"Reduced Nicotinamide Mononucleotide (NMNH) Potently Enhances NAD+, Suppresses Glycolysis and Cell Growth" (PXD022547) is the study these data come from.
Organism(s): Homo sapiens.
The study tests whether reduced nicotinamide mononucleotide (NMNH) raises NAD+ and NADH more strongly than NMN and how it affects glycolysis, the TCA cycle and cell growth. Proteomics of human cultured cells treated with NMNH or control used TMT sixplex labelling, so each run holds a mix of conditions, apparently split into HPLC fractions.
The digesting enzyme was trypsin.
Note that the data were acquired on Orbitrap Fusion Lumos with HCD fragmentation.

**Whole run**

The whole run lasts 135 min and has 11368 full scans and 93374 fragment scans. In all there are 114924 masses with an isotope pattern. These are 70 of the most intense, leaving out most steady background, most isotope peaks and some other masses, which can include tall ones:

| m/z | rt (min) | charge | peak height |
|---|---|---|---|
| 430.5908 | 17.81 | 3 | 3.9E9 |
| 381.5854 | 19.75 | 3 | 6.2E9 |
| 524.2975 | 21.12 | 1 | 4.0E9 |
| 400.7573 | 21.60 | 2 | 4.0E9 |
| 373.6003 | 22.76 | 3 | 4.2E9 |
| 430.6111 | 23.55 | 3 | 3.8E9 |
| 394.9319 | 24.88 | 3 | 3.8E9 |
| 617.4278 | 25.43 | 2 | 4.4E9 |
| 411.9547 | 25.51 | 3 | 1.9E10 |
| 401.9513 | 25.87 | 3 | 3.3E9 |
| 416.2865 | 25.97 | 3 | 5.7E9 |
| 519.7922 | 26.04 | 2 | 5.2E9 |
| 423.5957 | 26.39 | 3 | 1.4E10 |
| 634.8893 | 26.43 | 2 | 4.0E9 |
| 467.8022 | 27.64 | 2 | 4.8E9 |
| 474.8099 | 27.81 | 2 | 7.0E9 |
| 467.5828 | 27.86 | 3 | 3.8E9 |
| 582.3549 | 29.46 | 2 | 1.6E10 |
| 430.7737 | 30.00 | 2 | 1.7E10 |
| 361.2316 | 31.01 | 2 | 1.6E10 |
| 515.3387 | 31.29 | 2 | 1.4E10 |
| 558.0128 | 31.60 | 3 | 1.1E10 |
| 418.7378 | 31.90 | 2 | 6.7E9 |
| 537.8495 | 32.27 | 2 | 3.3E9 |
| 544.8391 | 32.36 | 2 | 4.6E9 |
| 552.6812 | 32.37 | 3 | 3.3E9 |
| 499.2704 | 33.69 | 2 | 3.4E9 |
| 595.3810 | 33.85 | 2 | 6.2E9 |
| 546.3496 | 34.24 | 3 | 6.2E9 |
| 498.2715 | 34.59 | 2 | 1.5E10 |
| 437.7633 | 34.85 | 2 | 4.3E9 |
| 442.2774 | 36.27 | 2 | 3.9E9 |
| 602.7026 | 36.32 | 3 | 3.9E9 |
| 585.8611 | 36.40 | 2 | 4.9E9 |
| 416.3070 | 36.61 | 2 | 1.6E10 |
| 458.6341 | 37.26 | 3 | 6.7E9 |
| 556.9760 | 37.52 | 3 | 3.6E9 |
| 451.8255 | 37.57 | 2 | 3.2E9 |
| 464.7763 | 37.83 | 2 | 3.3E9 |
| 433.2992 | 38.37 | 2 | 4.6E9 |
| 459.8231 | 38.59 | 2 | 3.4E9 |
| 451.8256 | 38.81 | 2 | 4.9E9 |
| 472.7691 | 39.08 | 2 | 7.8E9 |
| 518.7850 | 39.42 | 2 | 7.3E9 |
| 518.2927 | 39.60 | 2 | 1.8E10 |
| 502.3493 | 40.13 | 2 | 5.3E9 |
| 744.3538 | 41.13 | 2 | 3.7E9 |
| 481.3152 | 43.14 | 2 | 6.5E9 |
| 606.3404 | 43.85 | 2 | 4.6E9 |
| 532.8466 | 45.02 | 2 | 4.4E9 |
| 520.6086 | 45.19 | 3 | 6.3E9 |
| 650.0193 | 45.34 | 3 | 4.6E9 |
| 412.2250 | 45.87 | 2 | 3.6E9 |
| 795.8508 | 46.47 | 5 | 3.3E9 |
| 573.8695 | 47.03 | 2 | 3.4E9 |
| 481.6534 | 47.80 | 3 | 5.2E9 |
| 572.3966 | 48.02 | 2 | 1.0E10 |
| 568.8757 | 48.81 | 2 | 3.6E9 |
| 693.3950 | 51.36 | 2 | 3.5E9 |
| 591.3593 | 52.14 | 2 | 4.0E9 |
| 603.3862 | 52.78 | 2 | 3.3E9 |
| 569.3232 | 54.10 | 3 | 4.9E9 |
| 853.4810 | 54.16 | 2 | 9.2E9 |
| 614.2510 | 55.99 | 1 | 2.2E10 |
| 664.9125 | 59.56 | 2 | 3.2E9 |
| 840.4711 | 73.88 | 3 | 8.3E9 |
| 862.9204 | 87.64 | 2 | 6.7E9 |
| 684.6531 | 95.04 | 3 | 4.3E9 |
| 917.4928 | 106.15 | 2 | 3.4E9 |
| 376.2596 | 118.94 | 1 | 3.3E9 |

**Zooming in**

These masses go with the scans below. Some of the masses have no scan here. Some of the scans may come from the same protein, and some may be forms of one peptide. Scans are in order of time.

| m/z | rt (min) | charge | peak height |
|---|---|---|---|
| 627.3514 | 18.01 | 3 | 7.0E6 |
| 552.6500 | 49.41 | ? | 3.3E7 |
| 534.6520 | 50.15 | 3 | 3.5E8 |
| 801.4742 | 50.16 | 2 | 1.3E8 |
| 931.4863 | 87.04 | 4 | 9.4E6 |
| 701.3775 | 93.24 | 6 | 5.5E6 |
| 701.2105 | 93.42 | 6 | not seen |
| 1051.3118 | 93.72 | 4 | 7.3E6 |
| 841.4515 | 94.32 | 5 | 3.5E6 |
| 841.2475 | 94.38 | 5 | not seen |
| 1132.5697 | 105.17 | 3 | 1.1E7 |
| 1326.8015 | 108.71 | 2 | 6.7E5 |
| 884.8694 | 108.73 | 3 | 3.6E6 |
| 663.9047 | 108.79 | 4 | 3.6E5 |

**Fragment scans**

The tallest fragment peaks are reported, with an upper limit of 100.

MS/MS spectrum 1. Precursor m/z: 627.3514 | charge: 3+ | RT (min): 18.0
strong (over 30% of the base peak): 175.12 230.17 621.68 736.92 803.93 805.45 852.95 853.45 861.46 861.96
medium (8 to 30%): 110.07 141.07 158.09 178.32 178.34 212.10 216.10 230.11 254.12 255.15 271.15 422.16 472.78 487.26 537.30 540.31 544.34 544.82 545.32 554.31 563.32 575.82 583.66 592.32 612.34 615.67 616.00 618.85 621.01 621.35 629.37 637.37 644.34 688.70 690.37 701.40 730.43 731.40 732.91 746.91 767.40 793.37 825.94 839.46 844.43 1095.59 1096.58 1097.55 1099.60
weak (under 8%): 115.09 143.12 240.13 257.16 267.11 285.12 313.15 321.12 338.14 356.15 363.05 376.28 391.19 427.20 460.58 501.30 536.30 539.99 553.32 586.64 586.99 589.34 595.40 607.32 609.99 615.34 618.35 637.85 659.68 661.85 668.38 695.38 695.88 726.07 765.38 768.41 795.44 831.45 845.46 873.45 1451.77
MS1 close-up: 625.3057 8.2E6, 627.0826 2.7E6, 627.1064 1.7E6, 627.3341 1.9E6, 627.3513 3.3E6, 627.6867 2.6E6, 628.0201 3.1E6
Annotated peaks: {"y1 +R": 175.12, "y6": 629.37, "y7 +T": 730.43, "y8(2+) +K(+229.16)": 544.34, "y10(2+) +GE": 637.37, "y11(2+) +Q": 701.40, "y12(2+) +A": 736.92, "y13(2+) +H": 805.45, "y13(3+)": 537.30, "b2 +NR": 271.15, "b7": 793.37, "b8(2+) +K(+229.16)": 575.82, "b10(2+) +TA": 661.85, "b11(2+) +G": 690.37, "b12(2+) +I": 746.91, "b13(2+) +N": 803.93, "y1-NH3": 158.09, "y2-NH3": 257.16, "y6-NH3": 612.34, "b2-NH3": 254.12, "b3-NH3": 391.19, "prec-H2O(3+)": 621.35, "prec-NH3(3+)": 621.68, "int TAG-H2O": 212.10, "int TAG": 230.11, "imm(H)": 110.07, "tag ion": 230.17}
Assignment: NRHAQGEK(+229.16)TAGINVR
ID confidence: 0.99
Runners-up: nothing close

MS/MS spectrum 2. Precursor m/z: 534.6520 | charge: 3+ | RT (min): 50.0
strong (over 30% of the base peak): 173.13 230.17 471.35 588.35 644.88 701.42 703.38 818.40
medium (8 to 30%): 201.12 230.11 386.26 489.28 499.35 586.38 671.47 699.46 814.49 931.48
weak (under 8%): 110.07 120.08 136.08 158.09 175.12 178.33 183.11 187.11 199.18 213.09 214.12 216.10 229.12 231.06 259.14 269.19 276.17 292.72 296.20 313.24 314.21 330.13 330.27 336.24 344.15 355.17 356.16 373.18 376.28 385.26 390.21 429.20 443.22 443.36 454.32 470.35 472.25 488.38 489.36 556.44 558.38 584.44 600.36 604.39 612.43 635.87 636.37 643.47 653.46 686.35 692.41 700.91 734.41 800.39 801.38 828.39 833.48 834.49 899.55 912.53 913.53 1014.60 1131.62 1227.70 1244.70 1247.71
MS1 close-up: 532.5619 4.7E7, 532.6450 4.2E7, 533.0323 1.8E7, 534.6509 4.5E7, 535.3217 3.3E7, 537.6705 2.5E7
Annotated peaks: {"y1 +R": 175.12, "y2 +T": 276.17, "y3 +N": 390.21, "y4 +V": 489.28, "y5 +V": 588.35, "y6 +D": 703.38, "y7 +D": 818.40, "y8 +I": 931.48, "y9(2+) +K(+229.16)": 644.88, "y10(2+) +L": 701.42, "b2 +SI": 201.12, "b3 +L": 314.21, "b4 +K(+229.16)": 671.47, "b4(2+)": 336.24, "b7 +IDD": 1014.60, "y1-NH3": 158.09, "y2-NH3": 259.14, "y3-NH3": 373.18, "y4-NH3": 472.25, "y6-NH3": 686.35, "y7-H2O": 800.39, "y7-NH3": 801.38, "y9-H2O(2+)": 635.87, "y9-NH3(2+)": 636.37, "y10-H2O(2+)": 692.41, "b2-H2O": 183.11, "b3-H2O": 296.20, "b4-H2O": 653.46, "a2": 173.13, "a4": 643.47, "int VN": 214.12, "int NT": 216.10, "int ID": 229.12, "int DD": 231.06, "int DDV": 330.13, "int IDD": 344.15, "int DDVV": 429.20, "int IDDV": 443.22, "int LK(+229.16)-CO": 443.36, "int LK(+229.16)": 471.35, "int ILK(+229.16)": 584.44, "int K(+229.16)ID": 586.38, "int LK(+229.16)ID": 699.46, "tag ion": 230.17}
Assignment: SILK(+229.16)IDDVVNTR
ID confidence: 0.99
Runners-up: nothing close

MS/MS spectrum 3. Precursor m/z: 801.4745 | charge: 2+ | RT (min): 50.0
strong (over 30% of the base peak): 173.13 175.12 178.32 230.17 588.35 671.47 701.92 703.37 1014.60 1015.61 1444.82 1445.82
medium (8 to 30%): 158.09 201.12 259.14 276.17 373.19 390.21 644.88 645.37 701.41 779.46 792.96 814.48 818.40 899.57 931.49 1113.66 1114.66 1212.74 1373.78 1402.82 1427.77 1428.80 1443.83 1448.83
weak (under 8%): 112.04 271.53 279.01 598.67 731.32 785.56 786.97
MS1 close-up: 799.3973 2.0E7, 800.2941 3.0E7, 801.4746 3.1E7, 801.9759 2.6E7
Same neutral mass as scan 2, in a different charge state and at about the same time. Shared peaks include that scan's y2, y3, y5, y6, y7, y8, y9(2+) and y10(2+).
Annotated peaks: {"y1 +R": 175.12, "y2 +T": 276.17, "y3 +N": 390.21, "y5 +VV": 588.35, "y6 +D": 703.37, "y7 +D": 818.40, "y8 +I": 931.49, "y9(2+) +K(+229.16)": 644.88, "y10(2+) +L": 701.41, "b2 +SI": 201.12, "b4 +LK(+229.16)": 671.47, "b6 +ID": 899.57, "b7 +D": 1014.60, "b8 +V": 1113.66, "b9 +V": 1212.74, "y1-NH3": 158.09, "y2-NH3": 259.14, "y3-NH3": 373.19, "a2": 173.13, "prec-NH3(2+)": 792.96, "tag ion": 230.17, "b7 M+1": 1015.61}
Assignment: SILK(+229.16)IDDVVNTR
ID confidence: 0.99
Runners-up: nothing close

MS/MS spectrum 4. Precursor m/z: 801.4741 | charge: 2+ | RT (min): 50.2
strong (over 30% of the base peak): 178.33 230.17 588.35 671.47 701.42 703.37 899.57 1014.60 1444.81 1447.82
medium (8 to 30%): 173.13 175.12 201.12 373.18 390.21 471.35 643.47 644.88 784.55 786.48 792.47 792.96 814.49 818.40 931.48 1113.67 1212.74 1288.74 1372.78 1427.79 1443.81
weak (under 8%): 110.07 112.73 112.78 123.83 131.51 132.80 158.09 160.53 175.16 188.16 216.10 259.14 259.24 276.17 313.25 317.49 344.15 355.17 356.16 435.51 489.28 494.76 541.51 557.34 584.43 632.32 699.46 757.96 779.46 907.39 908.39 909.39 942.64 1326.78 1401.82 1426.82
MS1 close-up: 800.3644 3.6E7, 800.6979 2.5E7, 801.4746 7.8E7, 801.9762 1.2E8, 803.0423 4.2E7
Same neutral mass as scan 2, at another charge and at about the same time. Recurring here: that scan's y3, y4, y5, y6, y7, y8, y9(2+) and y10(2+).
Annotated peaks: {"y1 +R": 175.12, "y2 +T": 276.17, "y3 +N": 390.21, "y4 +V": 489.28, "y5 +V": 588.35, "y6 +D": 703.37, "y7 +D": 818.40, "y8 +I": 931.48, "y9 +K(+229.16)": 1288.74, "y9(2+)": 644.88, "y10 +L": 1401.82, "y10(2+)": 701.42, "y11(2+) +I": 757.96, "b2 +SI": 201.12, "b4 +LK(+229.16)": 671.47, "b5 +I": 784.55, "b6 +D": 899.57, "b7 +D": 1014.60, "b8 +V": 1113.67, "b8(2+)": 557.34, "b9 +V": 1212.74, "b10 +N": 1326.78, "y1-NH3": 158.09, "y2-NH3": 259.14, "y3-NH3": 373.18, "a2": 173.13, "a4": 643.47, "prec-H2O(2+)": 792.47, "prec-NH3(2+)": 792.96, "int NT": 216.10, "int IDD": 344.15, "int LK(+229.16)": 471.35, "int ILK(+229.16)": 584.43, "int LK(+229.16)ID": 699.46, "tag ion": 230.17}
Assignment: SILK(+229.16)IDDVVNTR
ID confidence: 0.99
Runners-up: nothing close

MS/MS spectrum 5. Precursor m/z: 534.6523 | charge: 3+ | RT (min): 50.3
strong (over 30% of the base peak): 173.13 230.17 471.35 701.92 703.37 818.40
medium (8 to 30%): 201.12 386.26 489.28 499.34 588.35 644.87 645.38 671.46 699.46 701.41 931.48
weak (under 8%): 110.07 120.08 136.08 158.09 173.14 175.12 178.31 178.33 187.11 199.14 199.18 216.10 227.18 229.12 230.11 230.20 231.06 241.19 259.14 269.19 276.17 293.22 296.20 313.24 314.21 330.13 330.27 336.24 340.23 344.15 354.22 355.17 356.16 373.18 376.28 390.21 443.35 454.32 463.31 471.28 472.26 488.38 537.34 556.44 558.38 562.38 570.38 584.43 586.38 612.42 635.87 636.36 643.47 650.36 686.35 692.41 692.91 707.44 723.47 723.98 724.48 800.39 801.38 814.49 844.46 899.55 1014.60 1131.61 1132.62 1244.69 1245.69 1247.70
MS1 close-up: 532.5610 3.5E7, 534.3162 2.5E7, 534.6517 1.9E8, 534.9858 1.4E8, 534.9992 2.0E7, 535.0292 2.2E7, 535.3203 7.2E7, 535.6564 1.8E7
The same neutral mass as scan 3, at another charge and at about the same time. Recurring here: that scan's y2, y3, y5, y6, y7, y8, y9(2+) and y10(2+).
Annotated peaks: {"y1 +R": 175.12, "y2 +T": 276.17, "y3 +N": 390.21, "y4 +V": 489.28, "y5 +V": 588.35, "y6 +D": 703.37, "y7 +D": 818.40, "y8 +I": 931.48, "y9(2+) +K(+229.16)": 644.87, "y10(2+) +L": 701.41, "b2 +SI": 201.12, "b3 +L": 314.21, "b4 +K(+229.16)": 671.46, "b4(2+)": 336.24, "b7 +IDD": 1014.60, "y1-NH3": 158.09, "y2-NH3": 259.14, "y3-NH3": 373.18, "y4-NH3": 472.26, "y6-NH3": 686.35, "y7-H2O": 800.39, "y9-H2O(2+)": 635.87, "y9-NH3(2+)": 636.36, "y10-H2O(2+)": 692.41, "y10-NH3(2+)": 692.91, "b3-H2O": 296.20, "a2": 173.13, "a4": 643.47, "int VV": 199.14, "int IL-CO": 199.18, "int NT": 216.10, "int IL": 227.18, "int ID": 229.12, "int DD": 231.06, "int DDV": 330.13, "int IDD": 344.15, "int LK(+229.16)-CO": 443.35, "int LK(+229.16)": 471.35, "int ILK(+229.16)": 584.43, "int K(+229.16)ID": 586.38, "int LK(+229.16)ID": 699.46, "tag ion": 230.17, "y9(2+) M+1": 645.38, "y10(2+) M+1": 701.92}
Assignment: SILK(+229.16)IDDVVNTR
ID confidence: 0.99
Runners-up: nothing close

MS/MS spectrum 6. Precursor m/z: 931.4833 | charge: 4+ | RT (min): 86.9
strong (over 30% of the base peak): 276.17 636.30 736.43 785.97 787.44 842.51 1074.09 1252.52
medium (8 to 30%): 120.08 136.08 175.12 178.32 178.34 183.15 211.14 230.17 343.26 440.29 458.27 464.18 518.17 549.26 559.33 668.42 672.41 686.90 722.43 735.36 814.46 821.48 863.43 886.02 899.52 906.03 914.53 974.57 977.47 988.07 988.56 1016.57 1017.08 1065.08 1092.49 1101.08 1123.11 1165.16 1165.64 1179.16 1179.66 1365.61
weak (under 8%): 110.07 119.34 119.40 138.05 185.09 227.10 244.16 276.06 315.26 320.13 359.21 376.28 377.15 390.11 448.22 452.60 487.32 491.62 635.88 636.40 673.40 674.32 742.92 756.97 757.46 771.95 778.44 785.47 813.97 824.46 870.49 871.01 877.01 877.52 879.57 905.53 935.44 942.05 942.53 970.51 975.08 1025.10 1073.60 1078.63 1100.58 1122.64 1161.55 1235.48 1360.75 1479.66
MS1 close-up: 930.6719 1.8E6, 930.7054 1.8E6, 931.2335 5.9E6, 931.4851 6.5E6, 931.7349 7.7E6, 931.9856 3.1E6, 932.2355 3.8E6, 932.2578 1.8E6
Annotated peaks: {"y1 +R": 175.12, "y2 +T": 276.17, "y4 +GD": 448.22, "y5 +T": 549.26, "y6 +S": 636.30, "y7 +V": 735.36, "y8 +Q": 863.43, "y9 +N": 977.47, "y10 +D": 1092.49, "y11 +C(+57.02)": 1252.52, "y12 +I": 1365.61, "b1 +(+229.16)-E": 359.21, "b3 +SL": 559.33, "b4 +L": 672.41, "b5 +D": 787.44, "b9(2+)": 686.90, "b10(2+) +V": 736.43, "b11(2+) +V": 785.97, "b12(2+) +I": 842.51, "b13(2+) +S": 886.02, "b14(2+) +G": 914.53, "b15(2+) +F": 988.07, "b17(2+) +GD": 1074.09, "b19(2+) +PL": 1179.16, "b13-H2O(2+)": 877.01, "b14-H2O(2+)": 905.53, "b14-NH3(2+)": 906.03, "b17-H2O(2+)": 1065.08, "int PL-CO": 183.15, "int PL": 211.14, "int C(+57.02)D": 276.06, "int FGD": 320.13, "int GFGD": 377.15, "int C(+57.02)DN": 390.11, "int C(+57.02)DNQ": 518.17, "imm(F)": 120.08, "tag ion": 230.17, "b19(2+) M+1": 1179.66}
Assignment: (+229.16)-ESLLDGGNK(+229.16)VVISGFGDPLIC(+57.02)DNQVSTGDTR selected as M+1
ID confidence: 0.99
Runners-up: nothing close

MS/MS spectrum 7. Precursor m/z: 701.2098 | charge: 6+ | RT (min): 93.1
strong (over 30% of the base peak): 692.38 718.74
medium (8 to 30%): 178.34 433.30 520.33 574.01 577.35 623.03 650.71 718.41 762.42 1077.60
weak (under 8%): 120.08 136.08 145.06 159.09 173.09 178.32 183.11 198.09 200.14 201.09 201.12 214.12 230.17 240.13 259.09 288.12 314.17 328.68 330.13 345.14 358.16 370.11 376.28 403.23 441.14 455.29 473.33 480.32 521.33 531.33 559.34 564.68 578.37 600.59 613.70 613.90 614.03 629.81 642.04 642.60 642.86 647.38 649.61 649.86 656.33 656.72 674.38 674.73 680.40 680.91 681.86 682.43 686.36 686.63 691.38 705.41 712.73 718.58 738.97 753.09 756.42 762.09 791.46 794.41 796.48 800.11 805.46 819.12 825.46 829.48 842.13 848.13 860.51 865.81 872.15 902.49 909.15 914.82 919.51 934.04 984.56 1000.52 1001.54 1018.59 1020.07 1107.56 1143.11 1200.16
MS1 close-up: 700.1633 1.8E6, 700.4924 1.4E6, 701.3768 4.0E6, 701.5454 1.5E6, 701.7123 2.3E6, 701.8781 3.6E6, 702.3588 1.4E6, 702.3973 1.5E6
Annotated peaks: {"y1 +K(+229.16)": 376.28, "y2 +G": 433.30, "y3 +S": 520.33, "y4 +G": 577.35, "y5 +N(+0.98)": 692.38, "y6 +L": 805.46, "y6(2+)": 403.23, "y7 +N": 919.51, "b5(2+)": 480.32, "b8(2+) +PVA": 613.90, "b9(2+) +H": 682.43, "b9(3+)": 455.29, "b10(2+) +I": 738.97, "b11(2+) +D": 796.48, "b11(3+)": 531.33, "b12(2+) +Q": 860.51, "b12(3+)": 574.01, "b13(2+) +F": 934.04, "b13(3+)": 623.03, "b14(3+) +T": 656.72, "b15(3+) +A": 680.40, "b16(2+) +D": 1077.60, "b16(3+)": 718.74, "b17(2+) +M": 1143.11, "b17(3+)": 762.42, "b18(3+) +L": 800.11, "b19(3+) +G": 819.12, "b20(3+) +S": 848.13, "b22(3+) +AE": 914.82, "y4-H2O": 559.34, "y8-NH3": 1001.54, "a3": 473.33, "int GS": 145.06, "int TA": 173.09, "int AE": 201.09, "int VN": 214.12, "int EE": 259.09, "int TAD": 288.12, "int AEL": 314.17, "int AEE": 330.13, "int GSAE": 345.14, "int EEV": 358.16, "imm(F)": 120.08, "tag ion": 230.17}
Assignment: (+229.16)-TIGTK(+229.16)PVAHIDQFTADMLGSAELAEEVNLN(+0.98)GSGK(+229.16)
ID confidence: 0.99
Runners-up: nothing close

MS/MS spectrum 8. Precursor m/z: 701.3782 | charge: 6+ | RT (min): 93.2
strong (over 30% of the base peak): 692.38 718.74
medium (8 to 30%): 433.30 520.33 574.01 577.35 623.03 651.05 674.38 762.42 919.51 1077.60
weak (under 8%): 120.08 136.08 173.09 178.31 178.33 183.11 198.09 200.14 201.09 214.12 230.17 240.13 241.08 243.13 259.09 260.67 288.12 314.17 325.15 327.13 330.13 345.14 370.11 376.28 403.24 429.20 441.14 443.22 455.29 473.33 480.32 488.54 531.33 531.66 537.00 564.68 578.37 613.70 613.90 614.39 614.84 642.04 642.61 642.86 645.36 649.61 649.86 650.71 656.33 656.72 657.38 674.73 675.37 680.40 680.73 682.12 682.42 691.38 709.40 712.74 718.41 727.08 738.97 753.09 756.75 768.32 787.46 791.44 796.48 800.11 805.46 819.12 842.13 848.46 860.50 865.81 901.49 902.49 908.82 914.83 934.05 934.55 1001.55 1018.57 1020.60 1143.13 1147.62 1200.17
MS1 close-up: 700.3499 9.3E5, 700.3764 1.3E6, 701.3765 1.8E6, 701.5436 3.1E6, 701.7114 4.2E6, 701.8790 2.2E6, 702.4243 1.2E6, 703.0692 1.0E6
Annotated peaks: {"y1 +K(+229.16)": 376.28, "y2 +G": 433.30, "y3 +S": 520.33, "y3(2+)": 260.67, "y4 +G": 577.35, "y5 +N(+0.98)": 692.38, "y6 +L": 805.46, "y6(2+)": 403.24, "y7 +N": 919.51, "y8 +V": 1018.57, "y9 +E": 1147.62, "b5(2+)": 480.32, "b8(2+) +PVA": 613.90, "b9(2+) +H": 682.42, "b9(3+)": 455.29, "b10(2+) +I": 738.97, "b11(2+) +D": 796.48, "b11(3+)": 531.33, "b12(3+) +Q": 574.01, "b13(2+) +F": 934.05, "b13(3+)": 623.03, "b14(3+) +T": 656.72, "b15(3+) +A": 680.40, "b16(2+) +D": 1077.60, "b16(3+)": 718.74, "b17(2+) +M": 1143.13, "b17(3+)": 762.42, "b18(3+) +L": 800.11, "b19(3+) +G": 819.12, "b22(3+) +SAE": 914.83, "y5-H2O": 674.38, "y6-H2O": 787.46, "y7-NH3": 902.49, "y8-NH3": 1001.55, "a3": 473.33, "int TA": 173.09, "int AE": 201.09, "int VN": 214.12, "int EE-H2O": 241.08, "int EL": 243.13, "int EE": 259.09, "int TAD": 288.12, "int AEL": 314.17, "int AEE": 330.13, "int GSAE": 345.14, "int AEEV": 429.20, "int ELAE": 443.22, "imm(F)": 120.08, "tag ion": 230.17, "b11(3+) M+1": 531.66, "b15(3+) M+1": 680.73, "b13(2+) M+1": 934.55}
Assignment: (+229.16)-TIGTK(+229.16)PVAHIDQFTADMLGSAELAEEVNLN(+0.98)GSGK(+229.16) selected as M+1
ID confidence: 0.90
Runners-up: nothing close

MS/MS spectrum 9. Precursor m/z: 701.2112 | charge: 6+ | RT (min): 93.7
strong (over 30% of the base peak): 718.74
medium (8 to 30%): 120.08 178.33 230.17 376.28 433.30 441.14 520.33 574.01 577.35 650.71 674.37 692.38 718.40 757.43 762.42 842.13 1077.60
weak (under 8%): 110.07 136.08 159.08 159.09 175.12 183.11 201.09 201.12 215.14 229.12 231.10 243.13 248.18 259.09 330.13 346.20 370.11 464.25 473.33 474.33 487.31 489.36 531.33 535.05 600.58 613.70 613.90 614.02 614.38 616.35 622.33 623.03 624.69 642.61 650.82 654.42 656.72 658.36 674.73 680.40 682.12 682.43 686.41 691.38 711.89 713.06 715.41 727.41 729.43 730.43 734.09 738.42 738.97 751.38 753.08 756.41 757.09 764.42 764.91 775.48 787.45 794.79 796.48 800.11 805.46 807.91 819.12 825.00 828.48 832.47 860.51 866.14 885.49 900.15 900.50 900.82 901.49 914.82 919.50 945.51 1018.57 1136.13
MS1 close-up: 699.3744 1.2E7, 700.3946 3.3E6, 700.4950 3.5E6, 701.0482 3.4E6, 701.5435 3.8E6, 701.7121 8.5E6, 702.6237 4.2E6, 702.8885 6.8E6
Same precursor as scan 7. Shared peaks include that scan's b22(3+), y1, y2, y3, y4, y5, y6 and y7.
Annotated peaks: {"y1 +K(+229.16)": 376.28, "y2 +G": 433.30, "y3 +S": 520.33, "y4 +G": 577.35, "y5 +N(+0.98)": 692.38, "y6 +L": 805.46, "y7 +N": 919.50, "y8 +V": 1018.57, "b8(2+)": 613.90, "b9(2+) +H": 682.43, "b10(2+) +I": 738.97, "b11(2+) +D": 796.48, "b11(3+)": 531.33, "b12(2+) +Q": 860.51, "b12(3+)": 574.01, "b13(3+) +F": 623.03, "b14(3+) +T": 656.72, "b15(3+) +A": 680.40, "b16(2+) +D": 1077.60, "b16(3+)": 718.74, "b17(3+) +M": 762.42, "b18(3+) +L": 800.11, "b19(3+) +G": 819.12, "b22(3+) +SAE": 914.82, "y5-H2O": 674.37, "y6-H2O": 787.45, "y7-H2O": 901.49, "a3": 473.33, "int GT": 159.08, "int AE": 201.09, "int ID-CO": 201.12, "int EL-CO": 215.14, "int ID": 229.12, "int EE-CO": 231.10, "int EL": 243.13, "int EE": 259.09, "int AEE": 330.13, "imm(H)": 110.07, "imm(F)": 120.08, "tag ion": 230.17}
Assignment: (+229.16)-TIGTK(+229.16)PVAHIDQFTADMLGSAELAEEVNLN(+0.98)GSGK(+229.16)
ID confidence: 0.99
Runners-up: nothing close

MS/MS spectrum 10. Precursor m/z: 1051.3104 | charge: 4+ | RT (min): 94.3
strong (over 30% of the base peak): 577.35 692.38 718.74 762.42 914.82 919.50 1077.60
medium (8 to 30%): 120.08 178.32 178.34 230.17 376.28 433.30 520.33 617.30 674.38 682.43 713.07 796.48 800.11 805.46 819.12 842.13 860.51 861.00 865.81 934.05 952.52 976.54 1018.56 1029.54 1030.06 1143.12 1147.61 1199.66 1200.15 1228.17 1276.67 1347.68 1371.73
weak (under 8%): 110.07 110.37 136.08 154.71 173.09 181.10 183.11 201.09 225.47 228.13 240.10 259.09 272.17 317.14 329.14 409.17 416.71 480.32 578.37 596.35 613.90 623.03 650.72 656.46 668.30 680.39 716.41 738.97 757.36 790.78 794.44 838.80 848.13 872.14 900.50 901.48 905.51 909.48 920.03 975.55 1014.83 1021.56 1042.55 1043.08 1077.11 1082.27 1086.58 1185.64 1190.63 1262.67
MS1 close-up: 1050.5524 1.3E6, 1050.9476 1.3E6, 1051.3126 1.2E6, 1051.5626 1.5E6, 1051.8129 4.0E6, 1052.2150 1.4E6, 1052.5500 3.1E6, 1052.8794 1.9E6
The same neutral mass as scan 7, in a different charge state. Recurring here: scan 7's b22(3+), y1, y2, y3, y4, y5, y6 and y7.
Annotated peaks: {"y1 +K(+229.16)": 376.28, "y2 +G": 433.30, "y3 +S": 520.33, "y4 +G": 577.35, "y5 +N(+0.98)": 692.38, "y6 +L": 805.46, "y7 +N": 919.50, "y8 +V": 1018.56, "y9 +E": 1147.61, "y10 +E": 1276.67, "y11 +A": 1347.68, "b5(2+)": 480.32, "b8(2+) +PVA": 613.90, "b9(2+) +H": 682.43, "b10(2+) +I": 738.97, "b11(2+) +D": 796.48, "b12(2+) +Q": 860.51, "b13(2+) +F": 934.05, "b13(3+)": 623.03, "b15(3+) +TA": 680.39, "b16(2+) +D": 1077.60, "b16(3+)": 718.74, "b17(2+) +M": 1143.12, "b17(3+)": 762.42, "b18(2+) +L": 1199.66, "b18(3+)": 800.11, "b19(2+) +G": 1228.17, "b19(3+)": 819.12, "b20(3+) +S": 848.13, "b22(2+) +AE": 1371.73, "b22(3+)": 914.82, "b23(3+) +L": 952.52, "b20-H2O(2+)": 1262.67, "int TA": 173.09, "int AE": 201.09, "int NL": 228.13, "int EE": 259.09, "imm(H)": 110.07, "imm(F)": 120.08, "tag ion": 230.17}
Assignment: (+229.16)-TIGTK(+229.16)PVAHIDQFTADMLGSAELAEEVNLN(+0.98)GSGK(+229.16)
ID confidence: 0.99
Runners-up: nothing close

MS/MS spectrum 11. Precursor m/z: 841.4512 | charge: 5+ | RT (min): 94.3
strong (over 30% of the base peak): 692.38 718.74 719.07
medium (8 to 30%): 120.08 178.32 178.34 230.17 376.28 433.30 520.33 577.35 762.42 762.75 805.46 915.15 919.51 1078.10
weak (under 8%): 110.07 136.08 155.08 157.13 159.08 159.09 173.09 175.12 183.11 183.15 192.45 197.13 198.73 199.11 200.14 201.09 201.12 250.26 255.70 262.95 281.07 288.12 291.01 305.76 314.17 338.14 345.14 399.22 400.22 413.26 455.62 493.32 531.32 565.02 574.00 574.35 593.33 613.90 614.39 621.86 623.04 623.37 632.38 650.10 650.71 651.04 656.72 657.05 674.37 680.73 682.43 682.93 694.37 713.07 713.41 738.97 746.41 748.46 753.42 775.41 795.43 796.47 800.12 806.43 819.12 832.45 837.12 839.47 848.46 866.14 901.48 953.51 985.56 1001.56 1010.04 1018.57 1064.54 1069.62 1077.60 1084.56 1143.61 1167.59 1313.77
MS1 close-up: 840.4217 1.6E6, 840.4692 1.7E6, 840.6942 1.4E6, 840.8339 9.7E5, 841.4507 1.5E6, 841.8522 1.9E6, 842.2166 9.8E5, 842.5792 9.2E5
Annotated peaks: {"y1 +K(+229.16)": 376.28, "y2 +G": 433.30, "y3 +S": 520.33, "y4 +G": 577.35, "y5 +N(+0.98)": 692.38, "y6 +L": 805.46, "y7 +N": 919.51, "y8 +V": 1018.57, "b8(2+)": 613.90, "b9(2+) +H": 682.43, "b10(2+) +I": 738.97, "b11(2+) +D": 796.47, "b11(3+)": 531.32, "b12(3+) +Q": 574.00, "b13(3+) +F": 623.04, "b14(3+) +T": 656.72, "b16(2+) +AD": 1077.60, "b16(3+)": 718.74, "b17(3+) +M": 762.42, "b18(3+) +L": 800.12, "b19(3+) +G": 819.12, "y5-H2O": 674.37, "y7-H2O": 901.48, "y8-NH3": 1001.56, "int TAD": 288.12, "int AEL": 314.17, "imm(H)": 110.07, "imm(F)": 120.08, "tag ion": 230.17, "b14(3+) M+1": 657.05, "b9(2+) M+1": 682.93, "b16(3+) M+1": 719.07, "b17(3+) M+1": 762.75, "b16(2+) M+1": 1078.10}
Assignment: (+229.16)-TIGTK(+229.16)PVAHIDQFTADMLGSAELAEEVNLN(+0.98)GSGK(+229.16) selected as M+1
ID confidence: 0.90
Runners-up: nothing close

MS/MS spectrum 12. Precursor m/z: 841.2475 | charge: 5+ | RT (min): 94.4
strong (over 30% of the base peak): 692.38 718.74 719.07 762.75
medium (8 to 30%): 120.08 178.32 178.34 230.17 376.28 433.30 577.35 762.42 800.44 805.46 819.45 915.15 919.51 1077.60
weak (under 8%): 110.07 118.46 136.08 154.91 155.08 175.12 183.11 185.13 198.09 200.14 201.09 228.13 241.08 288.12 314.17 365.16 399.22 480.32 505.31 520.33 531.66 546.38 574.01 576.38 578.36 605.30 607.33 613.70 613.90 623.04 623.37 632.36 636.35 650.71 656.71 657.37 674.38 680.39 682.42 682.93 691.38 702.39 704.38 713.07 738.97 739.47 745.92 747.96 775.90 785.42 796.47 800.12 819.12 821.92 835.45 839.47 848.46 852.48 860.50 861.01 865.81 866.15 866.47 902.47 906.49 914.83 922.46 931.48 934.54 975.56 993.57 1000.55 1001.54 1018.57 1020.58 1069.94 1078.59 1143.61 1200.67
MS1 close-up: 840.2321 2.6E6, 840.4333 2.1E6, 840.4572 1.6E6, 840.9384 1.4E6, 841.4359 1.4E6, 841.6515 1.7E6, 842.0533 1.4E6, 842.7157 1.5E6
The same neutral mass as scan 10, at another charge and at about the same time. Recurring here: that scan's y1, y2, y3, y4, y5, y6, y7 and y8.
Annotated peaks: {"y1 +K(+229.16)": 376.28, "y2 +G": 433.30, "y3 +S": 520.33, "y4 +G": 577.35, "y5 +N(+0.98)": 692.38, "y6 +L": 805.46, "y7 +N": 919.51, "y8 +V": 1018.57, "b5(2+)": 480.32, "b8(2+) +PVA": 613.90, "b9(2+) +H": 682.42, "b10(2+) +I": 738.97, "b11(2+) +D": 796.47, "b12(2+) +Q": 860.50, "b12(3+)": 574.01, "b13(3+) +F": 623.04, "b14(3+) +T": 656.71, "b15(3+) +A": 680.39, "b16(2+) +D": 1077.60, "b16(3+)": 718.74, "b17(3+) +M": 762.42, "b18(3+) +L": 800.12, "b19(3+) +G": 819.12, "b22(3+) +SAE": 914.83, "y7-NH3": 902.47, "y8-H2O": 1000.55, "y8-NH3": 1001.54, "y14-H2O(2+)": 821.92, "b14-H2O(2+)": 975.56, "int LA": 185.13, "int NL-CO": 200.14, "int AE": 201.09, "int NL": 228.13, "int TAD": 288.12, "int AEL": 314.17, "imm(H)": 110.07, "imm(F)": 120.08, "tag ion": 230.17, "b13(3+) M+1": 623.37, "b9(2+) M+1": 682.93, "b16(3+) M+1": 719.07, "b10(2+) M+1": 739.47, "b17(3+) M+1": 762.75, "b18(3+) M+1": 800.44, "b19(3+) M+1": 819.45}
Assignment: (+229.16)-TIGTK(+229.16)PVAHIDQFTADMLGSAELAEEVNLN(+0.98)GSGK(+229.16)
ID confidence: 0.99
Runners-up: nothing close

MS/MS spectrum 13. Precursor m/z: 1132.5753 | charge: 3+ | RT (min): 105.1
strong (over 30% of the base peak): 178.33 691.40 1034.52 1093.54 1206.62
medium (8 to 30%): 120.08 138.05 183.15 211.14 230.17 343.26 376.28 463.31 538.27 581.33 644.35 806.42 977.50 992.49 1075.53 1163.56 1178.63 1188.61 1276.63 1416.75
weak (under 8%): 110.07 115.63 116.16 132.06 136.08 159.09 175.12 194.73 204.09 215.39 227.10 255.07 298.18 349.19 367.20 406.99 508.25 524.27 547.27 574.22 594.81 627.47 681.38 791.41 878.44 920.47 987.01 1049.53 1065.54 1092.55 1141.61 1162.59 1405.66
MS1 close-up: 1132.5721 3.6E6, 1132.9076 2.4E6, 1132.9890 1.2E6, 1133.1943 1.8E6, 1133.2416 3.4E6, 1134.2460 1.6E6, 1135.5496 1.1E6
Annotated peaks: {"y1 +K(+229.16)": 376.28, "y2 +S": 463.31, "y4 +PM": 691.40, "y5 +D": 806.42, "y6 +N": 920.47, "y7 +G": 977.50, "y8 +G": 1034.52, "y9 +E": 1163.56, "y10 +L": 1276.63, "y11 +E": 1405.66, "b1 +(+229.16)-I": 343.26, "b4 +GED": 644.35, "b5 +F": 791.41, "b6 +S": 878.44, "b7 +N": 992.49, "b8 +T": 1093.54, "b9 +I": 1206.62, "b11 +PI": 1416.75, "b8-H2O": 1075.53, "b9-H2O": 1188.61, "a8": 1065.54, "a9": 1178.63, "int IP-CO": 183.15, "int IP": 211.14, "int PIS": 298.18, "imm(F)": 120.08, "imm(W)": 159.09, "tag ion": 230.17}
Assignment: (+229.16)-IGEDFSNTIPISSLTWELEGGNDPMSK(+229.16)
ID confidence: 0.99
Runners-up: nothing close

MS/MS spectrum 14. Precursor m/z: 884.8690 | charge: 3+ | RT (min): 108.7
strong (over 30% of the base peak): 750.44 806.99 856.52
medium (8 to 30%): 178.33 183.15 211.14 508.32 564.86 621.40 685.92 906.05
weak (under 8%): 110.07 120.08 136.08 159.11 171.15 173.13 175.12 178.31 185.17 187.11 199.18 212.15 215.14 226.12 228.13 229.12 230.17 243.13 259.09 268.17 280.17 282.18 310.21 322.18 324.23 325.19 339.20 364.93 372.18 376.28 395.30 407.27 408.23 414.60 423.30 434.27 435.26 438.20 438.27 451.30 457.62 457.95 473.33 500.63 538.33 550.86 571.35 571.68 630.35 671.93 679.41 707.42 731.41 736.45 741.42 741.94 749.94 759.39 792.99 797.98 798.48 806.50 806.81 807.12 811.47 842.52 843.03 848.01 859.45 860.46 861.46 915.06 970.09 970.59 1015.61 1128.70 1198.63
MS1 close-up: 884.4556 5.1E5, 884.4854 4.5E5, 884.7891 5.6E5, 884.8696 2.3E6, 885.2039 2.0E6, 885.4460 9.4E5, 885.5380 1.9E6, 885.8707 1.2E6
Annotated peaks: {"b5(2+)": 451.30, "b6(2+) +N": 508.32, "b7(2+) +I": 564.86, "b8(2+) +L": 621.40, "b9(2+) +E": 685.92, "b10(2+) +E": 750.44, "b11(2+) +L": 806.99, "b12(2+) +V": 856.52, "b13(2+) +V": 906.05, "b14(2+) +Q": 970.09, "y2-H2O": 187.11, "b11-H2O(2+)": 797.98, "b11-NH3(2+)": 798.48, "b12-NH3(2+)": 848.01, "int PL-CO": 183.15, "int PL": 211.14, "int LE-CO": 215.14, "int QP": 226.12, "int NI": 228.13, "int LE": 243.13, "int EE": 259.09, "int PLL": 324.23, "int QPL": 339.20, "int LEE": 372.18, "int PLLV": 423.30, "int VQPL": 438.27, "tag ion": 230.17, "int PL M+1": 212.15, "b14(2+) M+1": 970.59}
Assignment: (+229.16)-K(+229.16)GGISNILEELVVQPLLVSVS
ID confidence: 0.99
Runners-up: nothing close

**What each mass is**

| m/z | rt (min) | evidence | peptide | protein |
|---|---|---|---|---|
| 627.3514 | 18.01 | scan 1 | NRHAQGEK(+229.16)TAGINVR | CCT4 |
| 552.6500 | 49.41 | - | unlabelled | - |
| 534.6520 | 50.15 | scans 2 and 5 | SILK(+229.16)IDDVVNTR | CCT4 |
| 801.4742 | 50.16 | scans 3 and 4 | SILK(+229.16)IDDVVNTR | CCT4 |
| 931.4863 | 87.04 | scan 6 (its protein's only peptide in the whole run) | (+229.16)-ESLLDGGNK(+229.16)VVISGFGDPLIC(+57.02)DNQVSTGDTR selected as M+1 | AGRN (rests on one peptide) |
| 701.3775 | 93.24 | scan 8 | (+229.16)-TIGTK(+229.16)PVAHIDQFTADMLGSAELAEEVNLN(+0.98)GSGK(+229.16) selected as M+1 | CCT4 |
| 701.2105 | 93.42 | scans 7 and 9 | (+229.16)-TIGTK(+229.16)PVAHIDQFTADMLGSAELAEEVNLN(+0.98)GSGK(+229.16) | CCT4 |
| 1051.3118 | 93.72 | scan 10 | (+229.16)-TIGTK(+229.16)PVAHIDQFTADMLGSAELAEEVNLN(+0.98)GSGK(+229.16) | CCT4 |
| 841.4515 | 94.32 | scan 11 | (+229.16)-TIGTK(+229.16)PVAHIDQFTADMLGSAELAEEVNLN(+0.98)GSGK(+229.16) selected as M+1 | CCT4 |
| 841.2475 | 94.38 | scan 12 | (+229.16)-TIGTK(+229.16)PVAHIDQFTADMLGSAELAEEVNLN(+0.98)GSGK(+229.16) | CCT4 |
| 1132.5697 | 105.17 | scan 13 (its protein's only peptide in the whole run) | (+229.16)-IGEDFSNTIPISSLTWELEGGNDPMSK(+229.16) | NOL8 (rests on one peptide) |
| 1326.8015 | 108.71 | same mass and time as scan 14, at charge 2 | (+229.16)-K(+229.16)GGISNILEELVVQPLLVSVS | CCT4 |
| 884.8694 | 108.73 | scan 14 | (+229.16)-K(+229.16)GGISNILEELVVQPLLVSVS | CCT4 |
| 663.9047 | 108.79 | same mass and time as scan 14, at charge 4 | (+229.16)-K(+229.16)GGISNILEELVVQPLLVSVS | CCT4 |

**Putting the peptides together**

- Scans 1, 2, 3, 4, 5, 7, 8, 9, 10, 11, 12 and 14: 4 peptides of T-complex protein 1 subunit delta (CCT4, P50991). These scans cover residues 339-372, 482-517 and 528-539 of its 539 residues.